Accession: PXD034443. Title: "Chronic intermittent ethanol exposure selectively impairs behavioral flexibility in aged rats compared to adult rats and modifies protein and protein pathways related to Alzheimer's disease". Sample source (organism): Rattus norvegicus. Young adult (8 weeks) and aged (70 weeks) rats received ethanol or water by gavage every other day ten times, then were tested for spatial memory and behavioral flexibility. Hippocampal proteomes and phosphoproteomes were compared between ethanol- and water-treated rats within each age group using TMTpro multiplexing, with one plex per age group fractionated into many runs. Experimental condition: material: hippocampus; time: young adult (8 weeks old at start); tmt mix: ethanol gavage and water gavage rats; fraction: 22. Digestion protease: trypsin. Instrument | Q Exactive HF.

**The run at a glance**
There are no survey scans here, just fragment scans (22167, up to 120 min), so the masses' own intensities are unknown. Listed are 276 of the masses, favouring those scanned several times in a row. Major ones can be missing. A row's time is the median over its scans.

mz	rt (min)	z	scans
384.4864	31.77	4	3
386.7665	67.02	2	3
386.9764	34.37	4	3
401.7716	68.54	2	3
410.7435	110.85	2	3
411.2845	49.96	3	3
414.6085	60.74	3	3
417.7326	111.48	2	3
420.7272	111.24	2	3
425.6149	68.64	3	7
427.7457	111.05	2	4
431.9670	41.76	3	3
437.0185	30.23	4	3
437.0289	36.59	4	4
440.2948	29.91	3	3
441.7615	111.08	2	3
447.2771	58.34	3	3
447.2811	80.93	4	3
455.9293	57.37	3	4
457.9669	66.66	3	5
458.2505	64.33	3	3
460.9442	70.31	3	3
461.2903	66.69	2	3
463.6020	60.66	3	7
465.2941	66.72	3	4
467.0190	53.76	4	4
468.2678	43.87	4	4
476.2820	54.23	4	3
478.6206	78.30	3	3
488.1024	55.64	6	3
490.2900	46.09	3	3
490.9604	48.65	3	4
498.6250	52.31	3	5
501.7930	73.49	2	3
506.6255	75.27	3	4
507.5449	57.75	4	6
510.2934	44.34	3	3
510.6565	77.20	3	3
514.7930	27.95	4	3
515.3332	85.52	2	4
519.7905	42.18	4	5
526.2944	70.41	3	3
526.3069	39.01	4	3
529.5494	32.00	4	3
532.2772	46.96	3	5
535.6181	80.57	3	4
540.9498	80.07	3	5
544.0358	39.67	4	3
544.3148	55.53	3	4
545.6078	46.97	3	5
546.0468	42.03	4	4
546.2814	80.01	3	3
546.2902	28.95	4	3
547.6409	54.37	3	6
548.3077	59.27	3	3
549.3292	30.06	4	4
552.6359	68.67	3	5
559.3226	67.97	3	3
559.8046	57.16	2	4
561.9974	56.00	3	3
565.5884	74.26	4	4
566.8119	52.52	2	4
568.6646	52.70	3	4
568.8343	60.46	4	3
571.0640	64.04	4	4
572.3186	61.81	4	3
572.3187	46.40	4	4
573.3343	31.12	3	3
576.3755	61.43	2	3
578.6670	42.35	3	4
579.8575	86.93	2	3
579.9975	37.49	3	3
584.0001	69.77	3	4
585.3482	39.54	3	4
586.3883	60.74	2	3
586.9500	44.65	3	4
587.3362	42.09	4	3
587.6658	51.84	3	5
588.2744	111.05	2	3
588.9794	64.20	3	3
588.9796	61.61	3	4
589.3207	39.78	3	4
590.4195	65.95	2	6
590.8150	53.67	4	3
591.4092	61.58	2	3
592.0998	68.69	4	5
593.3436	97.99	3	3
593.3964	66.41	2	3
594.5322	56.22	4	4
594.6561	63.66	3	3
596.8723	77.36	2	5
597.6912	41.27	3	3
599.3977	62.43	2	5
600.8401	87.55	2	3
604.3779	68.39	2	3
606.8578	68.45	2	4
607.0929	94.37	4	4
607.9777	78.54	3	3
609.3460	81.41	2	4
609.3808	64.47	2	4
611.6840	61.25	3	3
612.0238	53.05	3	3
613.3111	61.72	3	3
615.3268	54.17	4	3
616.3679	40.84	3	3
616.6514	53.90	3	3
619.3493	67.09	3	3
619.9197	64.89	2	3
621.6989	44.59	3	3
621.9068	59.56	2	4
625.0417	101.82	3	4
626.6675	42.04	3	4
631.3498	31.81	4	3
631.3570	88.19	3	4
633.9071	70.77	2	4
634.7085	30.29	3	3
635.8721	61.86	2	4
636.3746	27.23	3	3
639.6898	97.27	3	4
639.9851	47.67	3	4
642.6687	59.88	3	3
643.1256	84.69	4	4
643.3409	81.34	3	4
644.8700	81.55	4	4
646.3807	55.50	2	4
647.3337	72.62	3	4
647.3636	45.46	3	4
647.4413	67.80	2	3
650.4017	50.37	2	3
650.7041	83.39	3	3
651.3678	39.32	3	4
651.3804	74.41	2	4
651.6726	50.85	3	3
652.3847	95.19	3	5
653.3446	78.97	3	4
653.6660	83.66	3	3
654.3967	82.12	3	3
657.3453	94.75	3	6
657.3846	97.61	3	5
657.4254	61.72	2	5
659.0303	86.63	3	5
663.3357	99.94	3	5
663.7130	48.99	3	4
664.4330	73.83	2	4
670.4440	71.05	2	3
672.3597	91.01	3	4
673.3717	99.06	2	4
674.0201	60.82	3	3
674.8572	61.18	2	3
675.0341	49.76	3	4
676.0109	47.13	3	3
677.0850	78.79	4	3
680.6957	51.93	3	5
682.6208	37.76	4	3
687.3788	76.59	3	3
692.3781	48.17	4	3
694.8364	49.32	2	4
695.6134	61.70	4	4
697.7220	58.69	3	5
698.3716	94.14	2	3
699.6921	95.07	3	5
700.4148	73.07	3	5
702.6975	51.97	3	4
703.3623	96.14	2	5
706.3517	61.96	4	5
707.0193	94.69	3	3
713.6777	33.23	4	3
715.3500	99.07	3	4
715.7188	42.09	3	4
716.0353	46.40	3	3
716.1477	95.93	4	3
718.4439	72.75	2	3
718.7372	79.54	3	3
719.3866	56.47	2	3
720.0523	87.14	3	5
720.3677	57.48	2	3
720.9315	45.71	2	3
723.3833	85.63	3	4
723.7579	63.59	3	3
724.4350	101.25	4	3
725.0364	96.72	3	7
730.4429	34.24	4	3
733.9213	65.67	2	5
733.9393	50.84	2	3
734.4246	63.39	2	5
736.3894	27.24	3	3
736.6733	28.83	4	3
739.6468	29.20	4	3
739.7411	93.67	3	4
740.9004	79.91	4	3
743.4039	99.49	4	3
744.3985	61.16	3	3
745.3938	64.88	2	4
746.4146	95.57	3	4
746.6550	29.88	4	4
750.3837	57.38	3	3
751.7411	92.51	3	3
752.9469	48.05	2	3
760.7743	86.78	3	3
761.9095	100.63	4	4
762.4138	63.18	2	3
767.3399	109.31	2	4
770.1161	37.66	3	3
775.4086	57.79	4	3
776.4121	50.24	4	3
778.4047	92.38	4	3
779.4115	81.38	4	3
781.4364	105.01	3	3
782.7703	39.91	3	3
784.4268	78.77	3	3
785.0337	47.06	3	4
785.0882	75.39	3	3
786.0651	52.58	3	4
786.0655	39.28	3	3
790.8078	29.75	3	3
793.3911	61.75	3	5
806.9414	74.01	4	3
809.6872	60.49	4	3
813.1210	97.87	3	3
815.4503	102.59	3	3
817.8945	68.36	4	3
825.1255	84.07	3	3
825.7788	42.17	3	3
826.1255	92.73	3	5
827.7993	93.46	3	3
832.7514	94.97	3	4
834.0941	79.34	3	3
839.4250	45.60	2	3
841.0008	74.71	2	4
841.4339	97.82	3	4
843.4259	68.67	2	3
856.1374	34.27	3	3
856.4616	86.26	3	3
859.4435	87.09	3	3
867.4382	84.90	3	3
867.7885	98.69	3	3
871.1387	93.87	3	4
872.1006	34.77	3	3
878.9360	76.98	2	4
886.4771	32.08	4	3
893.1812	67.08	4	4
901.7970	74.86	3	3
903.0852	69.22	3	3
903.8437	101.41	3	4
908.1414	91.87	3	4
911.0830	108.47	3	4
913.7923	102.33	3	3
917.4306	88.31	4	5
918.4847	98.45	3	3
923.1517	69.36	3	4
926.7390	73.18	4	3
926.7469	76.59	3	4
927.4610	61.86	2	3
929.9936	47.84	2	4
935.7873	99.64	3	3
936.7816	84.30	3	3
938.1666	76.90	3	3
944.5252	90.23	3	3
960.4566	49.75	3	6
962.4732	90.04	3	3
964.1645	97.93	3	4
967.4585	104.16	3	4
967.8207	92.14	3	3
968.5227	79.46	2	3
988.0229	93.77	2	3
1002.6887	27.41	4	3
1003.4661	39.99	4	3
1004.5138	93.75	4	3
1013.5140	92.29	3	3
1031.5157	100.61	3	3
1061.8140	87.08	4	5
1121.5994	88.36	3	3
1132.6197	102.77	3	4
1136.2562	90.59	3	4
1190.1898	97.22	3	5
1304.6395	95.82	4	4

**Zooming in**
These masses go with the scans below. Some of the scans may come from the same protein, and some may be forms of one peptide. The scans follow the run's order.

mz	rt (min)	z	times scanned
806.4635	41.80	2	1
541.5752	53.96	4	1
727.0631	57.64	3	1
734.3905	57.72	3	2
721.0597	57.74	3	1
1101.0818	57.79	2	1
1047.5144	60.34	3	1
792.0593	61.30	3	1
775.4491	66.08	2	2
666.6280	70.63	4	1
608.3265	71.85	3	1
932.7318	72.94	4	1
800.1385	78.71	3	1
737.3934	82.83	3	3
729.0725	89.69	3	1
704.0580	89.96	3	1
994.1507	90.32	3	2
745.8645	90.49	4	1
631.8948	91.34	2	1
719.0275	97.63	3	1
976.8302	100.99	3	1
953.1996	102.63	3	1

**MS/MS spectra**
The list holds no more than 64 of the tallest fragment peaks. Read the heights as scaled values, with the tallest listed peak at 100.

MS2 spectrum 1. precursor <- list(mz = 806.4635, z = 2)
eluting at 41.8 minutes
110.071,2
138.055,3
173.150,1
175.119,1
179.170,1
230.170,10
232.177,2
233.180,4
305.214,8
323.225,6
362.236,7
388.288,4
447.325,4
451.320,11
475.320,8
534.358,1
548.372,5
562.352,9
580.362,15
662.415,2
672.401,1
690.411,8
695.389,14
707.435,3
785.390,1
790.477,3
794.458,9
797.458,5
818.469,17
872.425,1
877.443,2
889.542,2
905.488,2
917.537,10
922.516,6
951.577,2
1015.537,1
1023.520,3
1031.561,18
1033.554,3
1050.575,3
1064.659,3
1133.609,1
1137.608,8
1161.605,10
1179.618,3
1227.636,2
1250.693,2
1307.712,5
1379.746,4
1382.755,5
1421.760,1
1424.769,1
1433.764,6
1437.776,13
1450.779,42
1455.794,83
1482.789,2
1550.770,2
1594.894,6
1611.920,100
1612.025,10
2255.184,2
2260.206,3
Putative IDs:
1) [TMTpro]-GLSQQVDEK[TMTpro], probability 0.99
Fragment annotation:
305.214 → intact tag
362.236 → b1
447.325 → a2
451.320 → y1
475.320 → b2
534.358 → a3
562.352 → b3
580.362 → y2
662.415 → a4
672.401 → b4-H2O
690.411 → b4
695.389 → y3
790.477 → a5
794.458 → y4
797.458 → precursor-H2O++
818.469 → b5
889.542 → a6
905.488 → y5-NH3
917.537 → b6
922.516 → y5
1015.537 → b7-NH3
1033.554 → y6-NH3
1050.575 → y6
1133.609 → a8
1137.608 → y7
1161.605 → b8
1250.693 → y8
1611.920 → precursor

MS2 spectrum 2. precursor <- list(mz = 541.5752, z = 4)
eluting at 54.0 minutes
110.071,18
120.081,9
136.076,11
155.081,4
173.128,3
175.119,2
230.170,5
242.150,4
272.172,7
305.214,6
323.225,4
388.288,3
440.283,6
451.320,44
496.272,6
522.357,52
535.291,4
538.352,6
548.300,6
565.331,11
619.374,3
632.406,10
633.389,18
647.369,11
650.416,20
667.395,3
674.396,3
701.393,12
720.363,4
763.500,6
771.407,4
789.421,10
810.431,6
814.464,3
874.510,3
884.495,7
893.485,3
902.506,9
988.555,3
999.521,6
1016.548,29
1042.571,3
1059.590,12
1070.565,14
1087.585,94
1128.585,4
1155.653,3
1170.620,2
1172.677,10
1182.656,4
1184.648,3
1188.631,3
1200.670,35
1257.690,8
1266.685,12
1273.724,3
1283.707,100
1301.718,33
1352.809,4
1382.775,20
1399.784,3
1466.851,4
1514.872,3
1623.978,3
Putative IDs:
1) [TMTpro]-PYHSLNAITVLQAK[TMTpro], probability 0.98
Fragment annotation:
110.071 → imm H
136.076 → imm Y
242.150 → internal LQ
305.214 → intact tag
451.320 → y1
522.357 → y2
535.291 → b7-H2O++
565.331 → b2
632.406 → y3-H2O
633.389 → y3-NH3
650.416 → y3
674.396 → a3
763.500 → y4
771.407 → b4-H2O
789.421 → b4
874.510 → a5
884.495 → b5-H2O
902.506 → b5
988.555 → a6
999.521 → b6-NH3
1016.548 → b6
1059.590 → a7
1070.565 → b7-NH3
1087.585 → b7
1172.677 → a8
1182.656 → b8-H2O
1200.670 → b8
1273.724 → a9
1283.707 → b9-H2O
1301.718 → b9
1382.775 → b10-H2O

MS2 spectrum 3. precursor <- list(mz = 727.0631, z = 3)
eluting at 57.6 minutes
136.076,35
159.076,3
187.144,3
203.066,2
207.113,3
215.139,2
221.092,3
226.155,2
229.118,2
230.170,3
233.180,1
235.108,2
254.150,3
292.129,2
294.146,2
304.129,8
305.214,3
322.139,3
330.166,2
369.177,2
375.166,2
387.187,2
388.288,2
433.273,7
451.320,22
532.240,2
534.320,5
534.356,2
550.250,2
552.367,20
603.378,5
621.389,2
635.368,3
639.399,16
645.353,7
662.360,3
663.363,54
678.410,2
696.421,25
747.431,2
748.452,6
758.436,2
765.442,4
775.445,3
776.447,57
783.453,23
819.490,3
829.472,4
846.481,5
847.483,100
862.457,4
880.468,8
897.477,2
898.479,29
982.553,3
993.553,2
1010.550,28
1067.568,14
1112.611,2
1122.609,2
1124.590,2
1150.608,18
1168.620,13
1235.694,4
Putative IDs:
1) [TMTpro]-QTEIAYGTLDSGSTK[TMTpro], probability 0.99
Fragment annotation:
136.076 → imm Y
159.076 → internal GT
187.144 → internal TL-CO
203.066 → internal DS
207.113 → internal AY-CO
215.139 → internal TL
221.092 → internal YG
229.118 → internal LD
235.108 → internal AY
292.129 → internal AYG
304.129 → internal YGT-H2O
305.214 → intact tag
322.139 → internal YGT
330.166 → internal TLD
387.187 → internal GTLD
433.273 → b1
451.320 → y1
534.320 → b2
534.356 → y2-H2O
552.367 → y2
621.389 → y3-H2O
635.368 → a3
639.399 → y3
645.353 → b3-H2O
663.363 → b3
678.410 → y4-H2O
696.421 → y4
748.452 → a4
758.436 → b4-H2O
765.442 → y5-H2O
776.447 → b4
783.453 → y5
819.490 → a5
829.472 → b5-H2O
847.483 → b5
880.468 → y6-H2O
898.479 → y6
982.553 → a6
993.553 → y7-H2O
1010.550 → b6
1067.568 → b7
1112.611 → y8
1150.608 → b8-H2O
1168.620 → b8

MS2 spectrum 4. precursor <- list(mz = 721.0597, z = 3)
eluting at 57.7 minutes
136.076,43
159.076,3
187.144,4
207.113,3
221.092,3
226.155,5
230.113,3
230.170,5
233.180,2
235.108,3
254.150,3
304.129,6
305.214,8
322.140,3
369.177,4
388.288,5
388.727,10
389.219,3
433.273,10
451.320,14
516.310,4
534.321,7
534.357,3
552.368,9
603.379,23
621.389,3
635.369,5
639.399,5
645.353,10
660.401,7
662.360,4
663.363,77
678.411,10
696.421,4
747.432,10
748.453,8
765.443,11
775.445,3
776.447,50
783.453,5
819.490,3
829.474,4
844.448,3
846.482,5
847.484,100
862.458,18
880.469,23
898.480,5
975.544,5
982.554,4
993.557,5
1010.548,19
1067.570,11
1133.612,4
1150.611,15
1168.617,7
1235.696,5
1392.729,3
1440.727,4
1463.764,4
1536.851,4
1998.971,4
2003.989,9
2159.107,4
Putative IDs: unassigned

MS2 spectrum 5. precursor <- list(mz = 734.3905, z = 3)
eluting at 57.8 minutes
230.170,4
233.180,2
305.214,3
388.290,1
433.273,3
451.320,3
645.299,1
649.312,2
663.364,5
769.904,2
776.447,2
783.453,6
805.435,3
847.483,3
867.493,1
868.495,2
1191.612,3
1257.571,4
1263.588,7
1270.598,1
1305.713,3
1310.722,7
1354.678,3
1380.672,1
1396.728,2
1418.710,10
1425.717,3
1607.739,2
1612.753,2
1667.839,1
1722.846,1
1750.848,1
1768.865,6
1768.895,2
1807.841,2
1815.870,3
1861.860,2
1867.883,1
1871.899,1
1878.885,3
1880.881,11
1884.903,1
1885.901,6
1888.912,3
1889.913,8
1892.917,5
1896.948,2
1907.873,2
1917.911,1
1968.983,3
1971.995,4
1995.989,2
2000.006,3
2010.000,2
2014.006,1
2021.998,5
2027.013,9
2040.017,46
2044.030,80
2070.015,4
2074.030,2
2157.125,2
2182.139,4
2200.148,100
Putative IDs:
1) [TMTpro]-QTEIAYGTLDSGSTK[TMTpro] and a sodium ion in place of a proton (+21.982 Da), position not fixed by the fragments, probability 0.40
2) something else, probability 0.60
Fragment annotation:
305.214 → intact tag
433.273 → b1
451.320 → y1
663.364 → b3
769.904 → y12++
776.447 → b4
783.453 → y5
847.483 → b5
1191.612 → y9
1354.678 → y10
1418.710 → b10
1425.717 → y11
1667.839 → y13
1722.846 → a14
1750.848 → b14
1768.895 → y14

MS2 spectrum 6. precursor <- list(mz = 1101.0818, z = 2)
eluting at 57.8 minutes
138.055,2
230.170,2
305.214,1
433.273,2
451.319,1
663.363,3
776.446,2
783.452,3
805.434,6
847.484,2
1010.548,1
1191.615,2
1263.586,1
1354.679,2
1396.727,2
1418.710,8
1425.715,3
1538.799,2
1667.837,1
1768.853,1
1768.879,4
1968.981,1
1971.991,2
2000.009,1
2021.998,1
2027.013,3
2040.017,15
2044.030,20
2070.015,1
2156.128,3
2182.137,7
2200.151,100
Compared with scan 3, the neutral mass is about 21.98 Da heavier. Shared peaks include scan 3's b1, b3, b4, b5, b6, y1 and y5.
Putative IDs:
1) [TMTpro]-QTEIAYGTLDSGSTK[TMTpro] + a sodium ion in place of a proton (+21.982 Da) (site open), probability 0.90
Fragment annotation:
305.214 → intact tag
433.273 → b1
451.319 → y1
663.363 → b3
776.446 → b4
783.452 → y5
847.484 → b5
1010.548 → b6
1191.615 → y9
1354.679 → y10
1418.710 → b10
1425.715 → y11
1538.799 → y12
1667.837 → y13
1768.879 → y14

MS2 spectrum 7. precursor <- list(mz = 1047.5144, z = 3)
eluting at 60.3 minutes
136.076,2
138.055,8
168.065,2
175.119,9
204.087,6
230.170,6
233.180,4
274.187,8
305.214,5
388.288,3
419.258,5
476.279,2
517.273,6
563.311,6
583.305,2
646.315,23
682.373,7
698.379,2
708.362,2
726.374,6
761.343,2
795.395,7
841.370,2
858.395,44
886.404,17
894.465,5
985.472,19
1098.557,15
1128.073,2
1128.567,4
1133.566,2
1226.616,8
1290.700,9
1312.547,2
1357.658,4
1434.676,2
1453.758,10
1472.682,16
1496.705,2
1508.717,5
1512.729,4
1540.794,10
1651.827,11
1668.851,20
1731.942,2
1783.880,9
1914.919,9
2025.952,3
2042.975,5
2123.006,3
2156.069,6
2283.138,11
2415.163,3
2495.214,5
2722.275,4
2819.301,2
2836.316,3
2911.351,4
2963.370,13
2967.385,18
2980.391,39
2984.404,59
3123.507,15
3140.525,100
Putative IDs:
1) [TMTpro]-NGSYC[Carbamidomethyl]VLQMDQSYK[TMTpro]PDENEVR, probability 0.99
Fragment annotation:
136.076 → imm Y
175.119 → y1
274.187 → y2
305.214 → intact tag
419.258 → b1
476.279 → b2
517.273 → y4
563.311 → b3
646.315 → y5
698.379 → a4
708.362 → b4-H2O
726.374 → b4
761.343 → y6
841.370 → y7-NH3
858.395 → y7
886.404 → b5
985.472 → b6
1098.557 → b7
1128.073 → y16++
1128.567 → y16++ iso1
1133.566 → b14-NH3++
1226.616 → b8
1290.700 → y8
1357.658 → b9
1453.758 → y9
1472.682 → b10
1540.794 → y10
1651.827 → y11-NH3
1668.851 → y11
1783.880 → y12
1914.919 → y13
2025.952 → y14-NH3
2042.975 → y14
2156.069 → y15
2283.138 → b14
2415.163 → y17
2495.214 → b16
2722.275 → y20
3140.525 → precursor

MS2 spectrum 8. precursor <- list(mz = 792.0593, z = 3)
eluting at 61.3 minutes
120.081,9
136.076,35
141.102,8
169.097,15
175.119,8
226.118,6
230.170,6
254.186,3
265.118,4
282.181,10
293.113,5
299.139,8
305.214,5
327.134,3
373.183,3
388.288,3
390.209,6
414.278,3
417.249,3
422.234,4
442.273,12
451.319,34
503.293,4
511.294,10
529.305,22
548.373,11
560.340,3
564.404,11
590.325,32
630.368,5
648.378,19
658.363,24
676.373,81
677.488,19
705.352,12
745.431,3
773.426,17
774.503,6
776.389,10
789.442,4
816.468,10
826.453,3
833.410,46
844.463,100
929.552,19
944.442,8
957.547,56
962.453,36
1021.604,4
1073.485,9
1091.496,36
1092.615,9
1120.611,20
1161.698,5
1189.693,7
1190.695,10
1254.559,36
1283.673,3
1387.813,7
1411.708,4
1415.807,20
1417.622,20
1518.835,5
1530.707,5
Putative IDs:
1) [TMTpro]-HSFPALYYEEGADSLSQR, probability 0.99
Fragment annotation:
120.081 → imm F
136.076 → imm Y
141.102 → internal PA-CO
169.097 → internal PA
175.119 → y1
265.118 → internal YE-CO
282.181 → internal PAL
293.113 → internal YE
299.139 → internal YY-CO
305.214 → intact tag
327.134 → internal YY
373.183 → y3-NH3
390.209 → y3
414.278 → a1
442.273 → b1
503.293 → y4
511.294 → b2-H2O
529.305 → b2
590.325 → y5
648.378 → a3
658.363 → b3-H2O
676.373 → b3
705.352 → y6
745.431 → a4
773.426 → b4
776.389 → y7
816.468 → a5
826.453 → b5-H2O
833.410 → y8
844.463 → b5
929.552 → a6
944.442 → y9-H2O
957.547 → b6
962.453 → y9
1073.485 → y10-H2O
1091.496 → y10
1092.615 → a7
1120.611 → b7
1254.559 → y11
1283.673 → b8
1417.622 → y12
1530.707 → y13

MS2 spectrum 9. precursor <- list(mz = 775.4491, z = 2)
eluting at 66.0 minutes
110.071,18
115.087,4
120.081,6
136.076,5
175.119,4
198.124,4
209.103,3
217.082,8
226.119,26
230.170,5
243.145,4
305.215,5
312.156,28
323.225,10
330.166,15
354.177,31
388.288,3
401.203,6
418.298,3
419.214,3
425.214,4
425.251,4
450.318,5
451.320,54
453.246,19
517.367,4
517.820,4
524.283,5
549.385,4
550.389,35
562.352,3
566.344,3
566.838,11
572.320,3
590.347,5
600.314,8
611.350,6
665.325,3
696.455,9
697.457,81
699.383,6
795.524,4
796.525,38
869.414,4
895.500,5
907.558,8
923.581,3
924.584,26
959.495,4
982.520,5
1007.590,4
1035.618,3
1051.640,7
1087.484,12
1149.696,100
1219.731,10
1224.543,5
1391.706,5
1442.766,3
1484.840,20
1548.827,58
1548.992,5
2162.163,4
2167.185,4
Putative IDs:
1) DTIAPQQVFVK[TMTpro], probability 0.99
Fragment annotation:
120.081 → imm F
198.124 → internal PQ-CO
217.082 → b2
226.119 → internal PQ
305.215 → intact tag
312.156 → b3-H2O
330.166 → b3
354.177 → internal PQQ
401.203 → b4
425.214 → internal APQQ
451.320 → y1
453.246 → internal PQQV
550.389 → y2
566.838 → y7-NH3++
600.314 → internal PQQVF
697.457 → y3
699.383 → internal PQQVFV
796.525 → y4
907.558 → y5-NH3
924.584 → y5
1035.618 → y6-NH3
1149.696 → y7

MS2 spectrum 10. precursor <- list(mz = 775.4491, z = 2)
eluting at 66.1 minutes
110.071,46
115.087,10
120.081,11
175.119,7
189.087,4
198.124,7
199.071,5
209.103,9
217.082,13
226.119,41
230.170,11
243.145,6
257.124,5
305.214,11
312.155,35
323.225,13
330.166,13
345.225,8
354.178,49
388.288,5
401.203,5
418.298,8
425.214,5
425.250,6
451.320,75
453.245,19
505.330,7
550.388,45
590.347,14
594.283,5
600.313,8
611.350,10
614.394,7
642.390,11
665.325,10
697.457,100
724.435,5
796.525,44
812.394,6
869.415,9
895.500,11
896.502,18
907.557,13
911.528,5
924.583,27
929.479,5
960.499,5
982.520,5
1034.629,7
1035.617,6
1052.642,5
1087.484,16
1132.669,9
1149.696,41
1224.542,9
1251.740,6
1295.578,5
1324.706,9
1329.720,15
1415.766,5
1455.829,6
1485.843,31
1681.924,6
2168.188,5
Same precursor as scan 9 and at about the same time. Shared peaks include that scan's b3, b4, y1, y2, y3, y4, y5 and y7.
Putative IDs:
1) DTIAPQQVFVK[TMTpro], probability 0.99
Fragment annotation:
120.081 → imm F
189.087 → a2
198.124 → internal PQ-CO
199.071 → b2-H2O
217.082 → b2
226.119 → internal PQ
257.124 → internal QQ
305.214 → intact tag
312.155 → b3-H2O
330.166 → b3
354.178 → internal PQQ
401.203 → b4
425.214 → internal APQQ
451.320 → y1
453.245 → internal PQQV
550.388 → y2
600.313 → internal PQQVF
697.457 → y3
796.525 → y4
907.557 → y5-NH3
924.583 → y5
1035.617 → y6-NH3
1052.642 → y6
1132.669 → y7-NH3
1149.696 → y7

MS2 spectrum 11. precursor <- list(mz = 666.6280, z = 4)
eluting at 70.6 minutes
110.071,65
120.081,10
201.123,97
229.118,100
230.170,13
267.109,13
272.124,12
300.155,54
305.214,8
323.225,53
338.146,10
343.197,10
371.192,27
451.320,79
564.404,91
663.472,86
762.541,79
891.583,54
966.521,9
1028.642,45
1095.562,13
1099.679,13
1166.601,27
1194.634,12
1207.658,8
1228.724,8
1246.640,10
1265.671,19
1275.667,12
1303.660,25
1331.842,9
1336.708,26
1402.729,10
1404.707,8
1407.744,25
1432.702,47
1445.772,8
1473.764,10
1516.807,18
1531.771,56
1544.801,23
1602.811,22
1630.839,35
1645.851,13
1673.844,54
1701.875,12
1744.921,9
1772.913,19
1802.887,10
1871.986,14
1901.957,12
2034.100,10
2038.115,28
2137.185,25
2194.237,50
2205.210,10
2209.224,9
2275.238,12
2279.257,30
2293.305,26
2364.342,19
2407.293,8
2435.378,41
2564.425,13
Putative IDs:
1) [TMTpro]-VEAAVGESLFQEAHEVVLK[TMTpro], probability 0.90
Fragment annotation:
110.071 → imm H
120.081 → imm F
272.124 → internal EAA
305.214 → intact tag
338.146 → internal EAH
371.192 → internal EAAV
451.320 → y1
564.404 → y2
663.472 → y3
762.541 → y4
891.583 → y5
1028.642 → y6
1099.679 → y7
1228.724 → y8
1744.921 → a14
1772.913 → b14
1901.957 → b15

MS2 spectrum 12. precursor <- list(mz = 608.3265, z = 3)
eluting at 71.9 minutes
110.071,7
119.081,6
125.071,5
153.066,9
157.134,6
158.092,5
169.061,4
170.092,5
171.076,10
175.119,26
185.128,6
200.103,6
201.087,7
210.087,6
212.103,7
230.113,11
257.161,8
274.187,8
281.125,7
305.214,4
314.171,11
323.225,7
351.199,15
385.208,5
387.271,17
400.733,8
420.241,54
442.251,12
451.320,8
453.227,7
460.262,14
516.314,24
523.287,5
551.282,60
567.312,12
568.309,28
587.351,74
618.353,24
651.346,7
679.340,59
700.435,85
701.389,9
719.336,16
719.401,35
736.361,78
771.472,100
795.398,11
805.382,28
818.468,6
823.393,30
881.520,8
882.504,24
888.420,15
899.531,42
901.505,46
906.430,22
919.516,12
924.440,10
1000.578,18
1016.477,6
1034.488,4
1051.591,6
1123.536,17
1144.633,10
Putative IDs:
1) [TMTpro]-DMQGSTQALAEIVR, probability 0.99
Fragment annotation:
157.134 → internal AL-CO
158.092 → y1-NH3
175.119 → y1
185.128 → internal AL
200.103 → internal QA
201.087 → internal AE
212.103 → internal TQ-H2O
230.113 → internal TQ
257.161 → y2-NH3
274.187 → y2
305.214 → intact tag
314.171 → internal LAE
385.208 → internal ALAE
387.271 → y3
420.241 → b1
516.314 → y4
523.287 → a2
551.282 → b2
587.351 → y5
651.346 → a3
679.340 → b3
700.435 → y6
719.336 → b4-NH3
736.361 → b4
771.472 → y7
795.398 → a5
805.382 → b5-H2O
823.393 → b5
881.520 → y8-H2O
882.504 → y8-NH3
899.531 → y8
906.430 → b6-H2O
924.440 → b6
1000.578 → y9
1034.488 → b7-H2O
1123.536 → b8
1144.633 → y11

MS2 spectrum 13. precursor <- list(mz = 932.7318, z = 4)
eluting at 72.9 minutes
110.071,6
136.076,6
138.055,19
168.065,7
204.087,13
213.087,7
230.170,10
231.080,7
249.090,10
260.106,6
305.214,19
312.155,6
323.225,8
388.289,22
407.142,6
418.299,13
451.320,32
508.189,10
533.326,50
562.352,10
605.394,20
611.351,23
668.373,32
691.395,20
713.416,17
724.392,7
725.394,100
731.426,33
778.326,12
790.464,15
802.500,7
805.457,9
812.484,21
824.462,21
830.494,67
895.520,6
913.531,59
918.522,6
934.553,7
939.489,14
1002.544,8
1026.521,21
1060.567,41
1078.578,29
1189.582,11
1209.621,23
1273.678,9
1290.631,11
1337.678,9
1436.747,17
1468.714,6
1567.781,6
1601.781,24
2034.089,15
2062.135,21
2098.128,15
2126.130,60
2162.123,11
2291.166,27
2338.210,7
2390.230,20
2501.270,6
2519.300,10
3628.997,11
Putative IDs:
1) [TMTpro]-IDPTVTM[Oxidation]MQVEEK[TMTpro]PDVTYSDVGGC[Carbamidomethyl]K[TMTpro], probability 0.99
Fragment annotation:
136.076 → imm Y
213.087 → internal DP
231.080 → internal TM[Oxidation]-H2O
249.090 → internal TM[Oxidation]
260.106 → internal MQ
305.214 → intact tag
312.155 → internal PDV
407.142 → internal M[Oxidation]MQ
418.299 → b1
451.320 → y1
508.189 → internal TM[Oxidation]MQ
533.326 → b2
562.352 → internal EK[TMTpro]
611.351 → y2
668.373 → y3
691.395 → internal EEK[TMTpro]
713.416 → b4-H2O
725.394 → y4
731.426 → b4
790.464 → internal VEEK[TMTpro]
802.500 → a5
812.484 → b5-H2O
824.462 → y5
830.494 → b5
913.531 → b6-H2O
939.489 → y6
1026.521 → y7
1060.567 → b7-H2O
1078.578 → b7
1189.582 → y8
1209.621 → b8
1273.678 → b9-CH4SO
1290.631 → y9
1337.678 → b9
1436.747 → b10
1601.781 → y12
2034.089 → y13
2501.270 → y17-H2O
2519.300 → y17

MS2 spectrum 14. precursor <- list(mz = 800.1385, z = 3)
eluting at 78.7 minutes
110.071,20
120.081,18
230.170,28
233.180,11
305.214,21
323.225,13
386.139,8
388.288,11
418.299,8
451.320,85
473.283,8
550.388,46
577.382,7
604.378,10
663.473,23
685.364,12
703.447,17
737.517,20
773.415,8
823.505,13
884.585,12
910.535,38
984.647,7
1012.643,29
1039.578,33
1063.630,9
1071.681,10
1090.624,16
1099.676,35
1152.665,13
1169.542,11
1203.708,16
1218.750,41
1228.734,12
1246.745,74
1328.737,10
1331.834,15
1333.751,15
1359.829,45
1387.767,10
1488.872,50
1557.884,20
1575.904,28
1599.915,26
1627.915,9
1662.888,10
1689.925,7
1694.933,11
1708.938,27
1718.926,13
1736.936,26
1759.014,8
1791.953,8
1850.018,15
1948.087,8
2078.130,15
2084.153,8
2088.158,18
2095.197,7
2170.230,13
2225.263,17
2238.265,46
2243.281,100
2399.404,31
Putative IDs:
1) [TMTpro]-K[TMTpro]FQSFIESC[Carbamidomethyl]LVK[TMTpro], probability 0.99
Fragment annotation:
120.081 → imm F
305.214 → intact tag
451.320 → y1
550.388 → y2
663.473 → y3
737.517 → b1
823.505 → y4
884.585 → b2
910.535 → y5
984.647 → a3
1012.643 → b3
1039.578 → y6
1071.681 → a4
1099.676 → b4
1152.665 → y7
1218.750 → a5
1228.734 → b5-H2O
1246.745 → b5
1331.834 → a6
1359.829 → b6
1488.872 → b7
1557.884 → b8-H2O
1575.904 → b8
1948.087 → b11

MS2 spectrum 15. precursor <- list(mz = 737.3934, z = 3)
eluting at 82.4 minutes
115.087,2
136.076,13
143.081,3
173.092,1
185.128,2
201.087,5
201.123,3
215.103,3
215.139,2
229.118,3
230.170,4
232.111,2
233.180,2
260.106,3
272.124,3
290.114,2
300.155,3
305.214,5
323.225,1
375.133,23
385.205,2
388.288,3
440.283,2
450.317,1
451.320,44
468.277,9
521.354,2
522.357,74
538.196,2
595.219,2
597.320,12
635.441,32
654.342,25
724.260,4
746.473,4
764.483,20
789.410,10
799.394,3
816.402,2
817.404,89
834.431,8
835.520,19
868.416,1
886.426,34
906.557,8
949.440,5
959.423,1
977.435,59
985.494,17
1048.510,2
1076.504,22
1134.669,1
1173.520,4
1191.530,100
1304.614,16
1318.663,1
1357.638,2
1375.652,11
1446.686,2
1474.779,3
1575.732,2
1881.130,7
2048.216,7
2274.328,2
Putative IDs:
1) [TMTpro]-YEGYC[Carbamidomethyl]VDLAAEIAK[TMTpro], probability 0.99
Fragment annotation:
115.087 → internal AA-CO
136.076 → imm Y
143.081 → internal AA
173.092 → internal AE-CO
185.128 → internal LA
201.087 → internal AE
201.123 → internal DL-CO
215.103 → internal VD
229.118 → internal DL
232.111 → internal C[Carbamidomethyl]V-CO
260.106 → internal C[Carbamidomethyl]V
272.124 → internal AAE
300.155 → internal DLA
305.214 → intact tag
375.133 → internal C[Carbamidomethyl]VD
385.205 → internal LAAE
440.283 → a1
451.320 → y1
468.277 → b1
522.357 → y2
538.196 → internal YC[Carbamidomethyl]VD
597.320 → b2
635.441 → y3
654.342 → b3
746.473 → y4-H2O
764.483 → y4
789.410 → a4
799.394 → b4-H2O
817.404 → b4
835.520 → y5
906.557 → y6
949.440 → a5
959.423 → b5-H2O
977.435 → b5
1048.510 → a6
1076.504 → b6
1134.669 → y8
1173.520 → b7-H2O
1191.530 → b7
1304.614 → b8
1357.638 → b9-H2O
1375.652 → b9
1446.686 → b10
1575.732 → b11

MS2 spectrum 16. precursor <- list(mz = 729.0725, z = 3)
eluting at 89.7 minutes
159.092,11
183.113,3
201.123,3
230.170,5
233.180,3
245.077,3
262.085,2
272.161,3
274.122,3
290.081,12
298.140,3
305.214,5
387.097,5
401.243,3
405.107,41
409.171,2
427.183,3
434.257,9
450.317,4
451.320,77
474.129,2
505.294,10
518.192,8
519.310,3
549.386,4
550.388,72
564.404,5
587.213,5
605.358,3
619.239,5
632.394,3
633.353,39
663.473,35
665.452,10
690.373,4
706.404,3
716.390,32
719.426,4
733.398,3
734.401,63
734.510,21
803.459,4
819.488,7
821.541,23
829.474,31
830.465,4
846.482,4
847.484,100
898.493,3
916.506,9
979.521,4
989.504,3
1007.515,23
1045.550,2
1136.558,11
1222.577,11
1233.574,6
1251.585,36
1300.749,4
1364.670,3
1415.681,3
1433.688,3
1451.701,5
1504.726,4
Putative IDs:
1) [TMTpro]-EAQTLC[Carbamidomethyl]EDLSALVK[TMTpro], probability 0.99
Fragment annotation:
183.113 → internal LS-H2O
201.123 → internal LS
245.077 → internal ED
262.085 → internal C[Carbamidomethyl]E-CO
272.161 → internal LSA
274.122 → internal LC[Carbamidomethyl]
290.081 → internal C[Carbamidomethyl]E
305.214 → intact tag
387.097 → internal C[Carbamidomethyl]ED-H2O
405.107 → internal C[Carbamidomethyl]ED
434.257 → b1
451.320 → y1
505.294 → b2
518.192 → internal LC[Carbamidomethyl]ED
550.388 → y2
605.358 → a3
633.353 → b3
663.473 → y3
706.404 → a4
716.390 → b4-H2O
734.401 → b4
734.510 → y4
819.488 → a5
821.541 → y5
829.474 → b5-H2O
830.465 → b5-NH3
847.484 → b5
979.521 → a6
989.504 → b6-H2O
1007.515 → b6
1136.558 → b7
1233.574 → b8-H2O
1251.585 → b8
1364.670 → b9
1433.688 → b10-H2O
1451.701 → b10
1504.726 → b11-H2O

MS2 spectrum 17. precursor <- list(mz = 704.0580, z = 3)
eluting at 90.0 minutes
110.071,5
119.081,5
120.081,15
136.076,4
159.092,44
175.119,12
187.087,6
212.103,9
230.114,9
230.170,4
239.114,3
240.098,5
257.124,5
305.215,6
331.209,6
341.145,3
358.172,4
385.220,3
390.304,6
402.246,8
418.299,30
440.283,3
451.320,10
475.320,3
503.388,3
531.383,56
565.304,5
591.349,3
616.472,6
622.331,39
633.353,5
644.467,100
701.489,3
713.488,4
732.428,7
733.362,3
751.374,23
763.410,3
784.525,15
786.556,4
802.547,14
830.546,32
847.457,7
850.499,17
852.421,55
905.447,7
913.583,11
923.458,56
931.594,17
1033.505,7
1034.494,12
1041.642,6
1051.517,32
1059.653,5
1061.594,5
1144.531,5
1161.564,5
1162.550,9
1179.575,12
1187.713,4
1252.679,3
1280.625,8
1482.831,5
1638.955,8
Putative IDs:
1) [TMTpro]-LLLWTQQATEGYAGVR, probability 0.99
Fragment annotation:
136.076 → imm Y
159.092 → imm W
175.119 → y1
212.103 → internal TQ-H2O
230.114 → internal TQ
257.124 → internal QQ
305.215 → intact tag
331.209 → y3
358.172 → internal TQQ
385.220 → y4-NH3
390.304 → a1
402.246 → y4
418.299 → b1
503.388 → a2
531.383 → b2
565.304 → y5
616.472 → a3
622.331 → y6
644.467 → b3
733.362 → y7-H2O
751.374 → y7
802.547 → a4
830.546 → b4
852.421 → y8
905.447 → y9-H2O
913.583 → b5-H2O
923.458 → y9
931.594 → b5
1033.505 → y10-H2O
1034.494 → y10-NH3
1041.642 → b6-H2O
1051.517 → y10
1059.653 → b6
1161.564 → y11-H2O
1162.550 → y11-NH3
1179.575 → y11
1187.713 → b7
1280.625 → y12

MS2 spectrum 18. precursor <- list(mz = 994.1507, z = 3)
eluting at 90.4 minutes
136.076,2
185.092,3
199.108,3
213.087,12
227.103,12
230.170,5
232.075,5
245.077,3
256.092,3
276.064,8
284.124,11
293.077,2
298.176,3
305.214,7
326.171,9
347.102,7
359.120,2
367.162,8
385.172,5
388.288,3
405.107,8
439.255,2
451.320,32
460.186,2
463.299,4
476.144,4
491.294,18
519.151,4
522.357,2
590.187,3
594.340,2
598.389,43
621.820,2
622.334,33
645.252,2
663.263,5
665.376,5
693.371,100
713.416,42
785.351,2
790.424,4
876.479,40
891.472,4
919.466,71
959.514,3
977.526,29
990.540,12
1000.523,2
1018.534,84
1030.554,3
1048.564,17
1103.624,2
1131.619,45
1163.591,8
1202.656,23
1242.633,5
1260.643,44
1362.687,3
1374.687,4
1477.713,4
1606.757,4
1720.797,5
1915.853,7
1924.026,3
Putative IDs:
1) [TMTpro]-WMAPEVIAC[Carbamidomethyl]DENPDATYDFK[TMTpro], probability 0.99
Fragment annotation:
136.076 → imm Y
185.092 → internal PD-CO
199.108 → internal PE-CO
213.087 → internal PD
227.103 → internal PE
232.075 → internal AC[Carbamidomethyl]
245.077 → internal DE
276.064 → internal C[Carbamidomethyl]D
284.124 → internal PDA
305.214 → intact tag
326.171 → internal PEV
347.102 → internal AC[Carbamidomethyl]D
359.120 → internal DEN
385.172 → internal PDAT
405.107 → internal C[Carbamidomethyl]DE
439.255 → internal PEVI
451.320 → y1
460.186 → internal IAC[Carbamidomethyl]D
463.299 → a1
476.144 → internal AC[Carbamidomethyl]DE
491.294 → b1
519.151 → internal C[Carbamidomethyl]DEN
594.340 → a2
598.389 → y2
621.820 → y8-H2O++
622.334 → b2
663.263 → internal PDATYD
665.376 → a3
693.371 → b3
713.416 → y3
790.424 → b4
876.479 → y4
891.472 → a5
919.466 → b5
959.514 → y5-H2O
977.526 → y5
990.540 → a6
1000.523 → b6-H2O
1018.534 → b6
1030.554 → y6-H2O
1048.564 → y6
1103.624 → a7
1131.619 → b7
1163.591 → y7
1202.656 → b8
1242.633 → y8-H2O
1260.643 → y8
1362.687 → b9
1374.687 → y9
1477.713 → b10
1606.757 → b11
1720.797 → b12
1915.853 → b14-NH3

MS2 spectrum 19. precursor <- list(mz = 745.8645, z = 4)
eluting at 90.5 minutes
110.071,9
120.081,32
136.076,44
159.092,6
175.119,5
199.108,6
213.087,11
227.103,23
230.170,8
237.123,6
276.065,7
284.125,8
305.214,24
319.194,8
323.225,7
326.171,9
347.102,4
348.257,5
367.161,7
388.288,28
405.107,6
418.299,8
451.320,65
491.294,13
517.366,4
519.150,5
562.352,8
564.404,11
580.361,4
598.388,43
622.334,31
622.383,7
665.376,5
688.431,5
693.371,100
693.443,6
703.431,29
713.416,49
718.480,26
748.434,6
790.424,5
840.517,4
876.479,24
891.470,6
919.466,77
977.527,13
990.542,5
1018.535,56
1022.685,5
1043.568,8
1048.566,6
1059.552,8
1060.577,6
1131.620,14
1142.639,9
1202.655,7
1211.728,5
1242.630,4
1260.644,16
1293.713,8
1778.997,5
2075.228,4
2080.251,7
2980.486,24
Same neutral mass as scan 18, at another charge and at about the same time. Shared peaks include that scan's b8, y1, y2, y3, y4, y5, y6 and y8.
Putative IDs:
1) [TMTpro]-WMAPEVIAC[Carbamidomethyl]DENPDATYDFK[TMTpro], probability 0.99
Fragment annotation:
120.081 → imm F
136.076 → imm Y
159.092 → imm W
199.108 → internal PE-CO
213.087 → internal PD
227.103 → internal PE
276.065 → internal C[Carbamidomethyl]D
284.125 → internal PDA
305.214 → intact tag
326.171 → internal PEV
347.102 → internal AC[Carbamidomethyl]D
405.107 → internal C[Carbamidomethyl]DE
451.320 → y1
491.294 → b1
519.150 → internal C[Carbamidomethyl]DEN
598.388 → y2
622.334 → b2
665.376 → a3
693.371 → b3
713.416 → y3
790.424 → b4
876.479 → y4
891.470 → a5
919.466 → b5
977.527 → y5
990.542 → a6
1018.535 → b6
1048.566 → y6
1131.620 → b7
1202.655 → b8
1242.630 → y8-H2O
1260.644 → y8

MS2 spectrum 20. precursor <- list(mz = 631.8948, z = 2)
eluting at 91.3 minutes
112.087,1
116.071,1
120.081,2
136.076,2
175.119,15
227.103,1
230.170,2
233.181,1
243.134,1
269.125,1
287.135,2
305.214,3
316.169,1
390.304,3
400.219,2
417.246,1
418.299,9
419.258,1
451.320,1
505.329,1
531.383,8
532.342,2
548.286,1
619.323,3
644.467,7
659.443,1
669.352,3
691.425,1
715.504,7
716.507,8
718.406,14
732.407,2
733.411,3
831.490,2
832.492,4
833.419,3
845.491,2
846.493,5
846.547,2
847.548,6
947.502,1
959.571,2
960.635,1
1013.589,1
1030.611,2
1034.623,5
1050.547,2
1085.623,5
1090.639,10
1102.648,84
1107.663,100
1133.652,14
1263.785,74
Putative IDs:
1) [TMTpro]-LIIAMLER, probability 0.90
Fragment annotation:
112.087 → imm R-NH3
175.119 → y1
287.135 → y2-NH3
305.214 → intact tag
390.304 → a1
400.219 → y3-NH3
417.246 → y3
418.299 → b1
531.383 → b2
548.286 → y4
619.323 → y5
644.467 → b3
715.504 → b4
732.407 → y6
845.491 → y7
846.547 → b5

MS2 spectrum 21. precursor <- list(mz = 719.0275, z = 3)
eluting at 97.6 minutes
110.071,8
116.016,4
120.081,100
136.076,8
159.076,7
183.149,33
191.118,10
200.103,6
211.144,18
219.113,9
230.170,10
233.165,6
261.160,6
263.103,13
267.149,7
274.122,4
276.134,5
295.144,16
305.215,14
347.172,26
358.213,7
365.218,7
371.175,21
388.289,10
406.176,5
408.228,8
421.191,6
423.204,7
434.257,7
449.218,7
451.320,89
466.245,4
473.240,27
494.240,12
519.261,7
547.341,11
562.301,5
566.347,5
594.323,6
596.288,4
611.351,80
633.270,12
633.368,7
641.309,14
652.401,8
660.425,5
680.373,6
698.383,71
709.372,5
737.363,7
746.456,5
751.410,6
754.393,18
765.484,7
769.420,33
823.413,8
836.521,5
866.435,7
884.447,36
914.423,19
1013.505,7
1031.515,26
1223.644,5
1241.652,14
Putative IDs:
1) FAQFFLC[Carbamidomethyl]PLFDASC[Carbamidomethyl]K[TMTpro], probability 0.99
Fragment annotation:
120.081 → imm F
159.076 → internal AS
183.149 → internal PL-CO
191.118 → a2
200.103 → internal AQ
211.144 → internal PL
219.113 → b2
233.165 → internal FL-CO
261.160 → internal FL
263.103 → internal FD
267.149 → internal FF-CO
274.122 → internal LC[Carbamidomethyl]
276.134 → internal QF
295.144 → internal FF
305.215 → intact tag
347.172 → b3
358.213 → internal PLF
371.175 → internal LC[Carbamidomethyl]P
408.228 → internal FFL
421.191 → internal FLC[Carbamidomethyl]
423.204 → internal QFF
451.320 → y1
466.245 → a4
473.240 → internal PLFD
494.240 → b4
594.323 → y2-NH3
611.351 → y2
641.309 → b5
680.373 → y3-H2O
698.383 → y3
737.363 → b6-NH3
751.410 → y4-H2O
754.393 → b6
769.420 → y4
866.435 → y5-H2O
884.447 → y5
914.423 → b7
1013.505 → y6-H2O
1031.515 → y6
1223.644 → y8-H2O
1241.652 → y8

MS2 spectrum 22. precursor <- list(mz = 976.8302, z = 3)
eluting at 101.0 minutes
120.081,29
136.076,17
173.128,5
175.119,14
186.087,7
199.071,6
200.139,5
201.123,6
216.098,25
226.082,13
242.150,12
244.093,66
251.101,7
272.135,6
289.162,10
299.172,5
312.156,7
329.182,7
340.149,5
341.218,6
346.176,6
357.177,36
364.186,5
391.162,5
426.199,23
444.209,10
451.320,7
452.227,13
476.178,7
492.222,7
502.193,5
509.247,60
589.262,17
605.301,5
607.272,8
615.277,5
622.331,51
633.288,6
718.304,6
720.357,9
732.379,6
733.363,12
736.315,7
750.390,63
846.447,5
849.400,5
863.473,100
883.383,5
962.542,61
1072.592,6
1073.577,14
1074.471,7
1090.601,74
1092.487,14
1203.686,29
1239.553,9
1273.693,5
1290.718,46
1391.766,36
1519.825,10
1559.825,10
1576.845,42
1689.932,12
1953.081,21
Putative IDs:
1) NEISYIEDGAFLGQTSLQVLQLGYNR, probability 0.99
Fragment annotation:
120.081 → imm F
136.076 → imm Y
173.128 → internal IS-CO
175.119 → y1
186.087 → internal GQ
201.123 → internal IS
216.098 → a2
226.082 → b2-H2O
242.150 → internal LQ
244.093 → b2
251.101 → internal SY
272.135 → y2-NH3
289.162 → y2
299.172 → internal LGQ
329.182 → a3
340.149 → b3-NH3
341.218 → internal LQV
346.176 → internal ISY-H2O
357.177 → b3
364.186 → internal ISY
391.162 → internal DGAF
426.199 → b4-H2O
444.209 → b4
452.227 → y3
492.222 → y4-NH3
509.247 → y4
589.262 → b5-H2O
605.301 → y5-NH3
607.272 → b5
622.331 → y5
720.357 → b6
733.363 → y6-NH3
750.390 → y6
846.447 → y7-NH3
849.400 → b7
863.473 → y7
962.542 → y8
1073.577 → y9-NH3
1074.471 → b10-H2O
1090.601 → y9
1092.487 → b10
1203.686 → y10
1239.553 → b11
1273.693 → y11-NH3
1290.718 → y11
1391.766 → y12
1519.825 → y13
1559.825 → y14-NH3
1576.845 → y14
1689.932 → y15

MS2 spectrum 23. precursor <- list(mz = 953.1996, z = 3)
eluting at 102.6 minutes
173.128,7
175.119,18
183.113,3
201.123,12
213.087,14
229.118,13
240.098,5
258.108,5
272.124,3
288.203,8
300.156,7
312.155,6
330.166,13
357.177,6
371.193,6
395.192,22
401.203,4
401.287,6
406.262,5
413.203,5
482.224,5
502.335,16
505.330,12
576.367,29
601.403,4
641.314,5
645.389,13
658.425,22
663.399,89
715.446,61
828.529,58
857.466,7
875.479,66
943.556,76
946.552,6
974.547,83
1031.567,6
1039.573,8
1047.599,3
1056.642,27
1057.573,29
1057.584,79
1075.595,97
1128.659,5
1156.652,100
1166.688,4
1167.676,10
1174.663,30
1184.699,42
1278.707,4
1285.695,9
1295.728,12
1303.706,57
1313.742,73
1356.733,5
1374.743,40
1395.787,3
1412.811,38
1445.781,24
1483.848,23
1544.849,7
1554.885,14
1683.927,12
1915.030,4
Putative IDs:
1) [TMTpro]-TVASPDVTVEAAVEQIDIGGVTLLR, probability 0.99
Fragment annotation:
173.128 → internal VT-CO
175.119 → y1
183.113 → internal VT-H2O
201.123 → internal VT
213.087 → internal PD
229.118 → internal VE
240.098 → internal EQ-H2O
258.108 → internal EQ
272.124 → internal EAA
288.203 → y2
300.156 → internal VEA
312.155 → internal PDV
330.166 → internal TVE
357.177 → internal VEQ
371.193 → internal EQI
401.203 → internal TVEA
401.287 → y3
406.262 → b1
413.203 → internal PDVT
502.335 → y4
505.330 → b2
576.367 → b3
601.403 → y5
641.314 → internal PDVTVE
645.389 → b4-H2O
658.425 → y6
663.399 → b4
715.446 → y7
828.529 → y8
857.466 → b6-H2O
875.479 → b6
943.556 → y9
946.552 → a7
974.547 → b7
1047.599 → a8
1056.642 → y10
1057.584 → b8-H2O
1075.595 → b8
1156.652 → b9-H2O
1166.688 → y11-H2O
1167.676 → y11-NH3
1174.663 → b9
1184.699 → y11
1285.695 → b10-H2O
1295.728 → y12-H2O
1303.706 → b10
1313.742 → y12
1356.733 → b11-H2O
1374.743 → b11
1395.787 → y13-NH3
1412.811 → y13
1445.781 → b12
1483.848 → y14
1544.849 → b13
1554.885 → y15
1683.927 → y16
1915.030 → b16

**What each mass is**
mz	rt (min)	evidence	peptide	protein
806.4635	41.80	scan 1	[TMTpro]-GLSQQVDEK[TMTpro]	Dst
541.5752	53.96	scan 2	[TMTpro]-PYHSLNAITVLQAK[TMTpro]	Elfn2
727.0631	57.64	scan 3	[TMTpro]-QTEIAYGTLDSGSTK[TMTpro]	Gria2 (or a close relative)
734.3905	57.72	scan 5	[TMTpro]-QTEIAYGTLDSGSTK[TMTpro], carrying a sodium ion in place of a proton (+21.982 Da) at an undetermined site (only a guess)	Gria2 (or a close relative), if the peptide is right
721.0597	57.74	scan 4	not assigned	-
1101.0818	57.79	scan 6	[TMTpro]-QTEIAYGTLDSGSTK[TMTpro] with a sodium ion in place of a proton (+21.982 Da) (unlocalised)	Gria2 (or a close relative)
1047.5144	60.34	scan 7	[TMTpro]-NGSYC[Carbamidomethyl]VLQMDQSYK[TMTpro]PDENEVR	Atic
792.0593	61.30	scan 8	[TMTpro]-HSFPALYYEEGADSLSQR	Elfn2
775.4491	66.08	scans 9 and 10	DTIAPQQVFVK[TMTpro]	Pals2
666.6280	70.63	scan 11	[TMTpro]-VEAAVGESLFQEAHEVVLK[TMTpro]	Gstt3
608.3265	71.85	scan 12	[TMTpro]-DMQGSTQALAEIVR	Dst
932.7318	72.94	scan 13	[TMTpro]-IDPTVTM[Oxidation]MQVEEK[TMTpro]PDVTYSDVGGC[Carbamidomethyl]K[TMTpro]	Psmc2
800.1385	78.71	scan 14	[TMTpro]-K[TMTpro]FQSFIESC[Carbamidomethyl]LVK[TMTpro]	Tnik
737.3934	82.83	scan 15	[TMTpro]-YEGYC[Carbamidomethyl]VDLAAEIAK[TMTpro]	Gria2
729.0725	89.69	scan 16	[TMTpro]-EAQTLC[Carbamidomethyl]EDLSALVK[TMTpro]	Dst
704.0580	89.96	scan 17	[TMTpro]-LLLWTQQATEGYAGVR	Dst
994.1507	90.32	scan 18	[TMTpro]-WMAPEVIAC[Carbamidomethyl]DENPDATYDFK[TMTpro]	Tnik
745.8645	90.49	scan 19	[TMTpro]-WMAPEVIAC[Carbamidomethyl]DENPDATYDFK[TMTpro]	Tnik
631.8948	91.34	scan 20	[TMTpro]-LIIAMLER	Dst
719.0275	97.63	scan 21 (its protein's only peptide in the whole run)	FAQFFLC[Carbamidomethyl]PLFDASC[Carbamidomethyl]K[TMTpro]	Ide (rests on one peptide)
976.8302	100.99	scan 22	NEISYIEDGAFLGQTSLQVLQLGYNR	Elfn2
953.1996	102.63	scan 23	[TMTpro]-TVASPDVTVEAAVEQIDIGGVTLLR	Atic

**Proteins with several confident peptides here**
- Scans 1, 12, 16, 17 and 20: 5 peptides of Dystonin (Dst, A0ABK0LDQ5). These scans cover residues 335-350, 543-550, 3781-3794, 4889-4902 and 5248-5256 of its 7678 residues.
- Scans 2, 8 and 22: 3 peptides of RCG59981 (Elfn2, A6HSL8). These scans cover residues 89-114, 231-244 and 710-727 of its 881 residues.
- Scans 3, 6 and 15: 2 peptides of Glutamate receptor 2 (Gria2, P19491). These scans cover residues 442-455 and 663-677 of its 883 residues. 1 of the peptides could also come from a close relative. Scan 5 may belong here too.
- Scans 7 and 23: 2 peptides of Bifunctional purine biosynthesis protein ATIC (Atic, O35567). These scans cover residues 109-133 and 359-379 of its 592 residues.
- Scans 14, 18 and 19: 2 peptides of non-specific serine/threonine protein kinase (Tnik, A0A0G2K490). These scans cover residues 194-213 and 261-272 of its 1360 residues.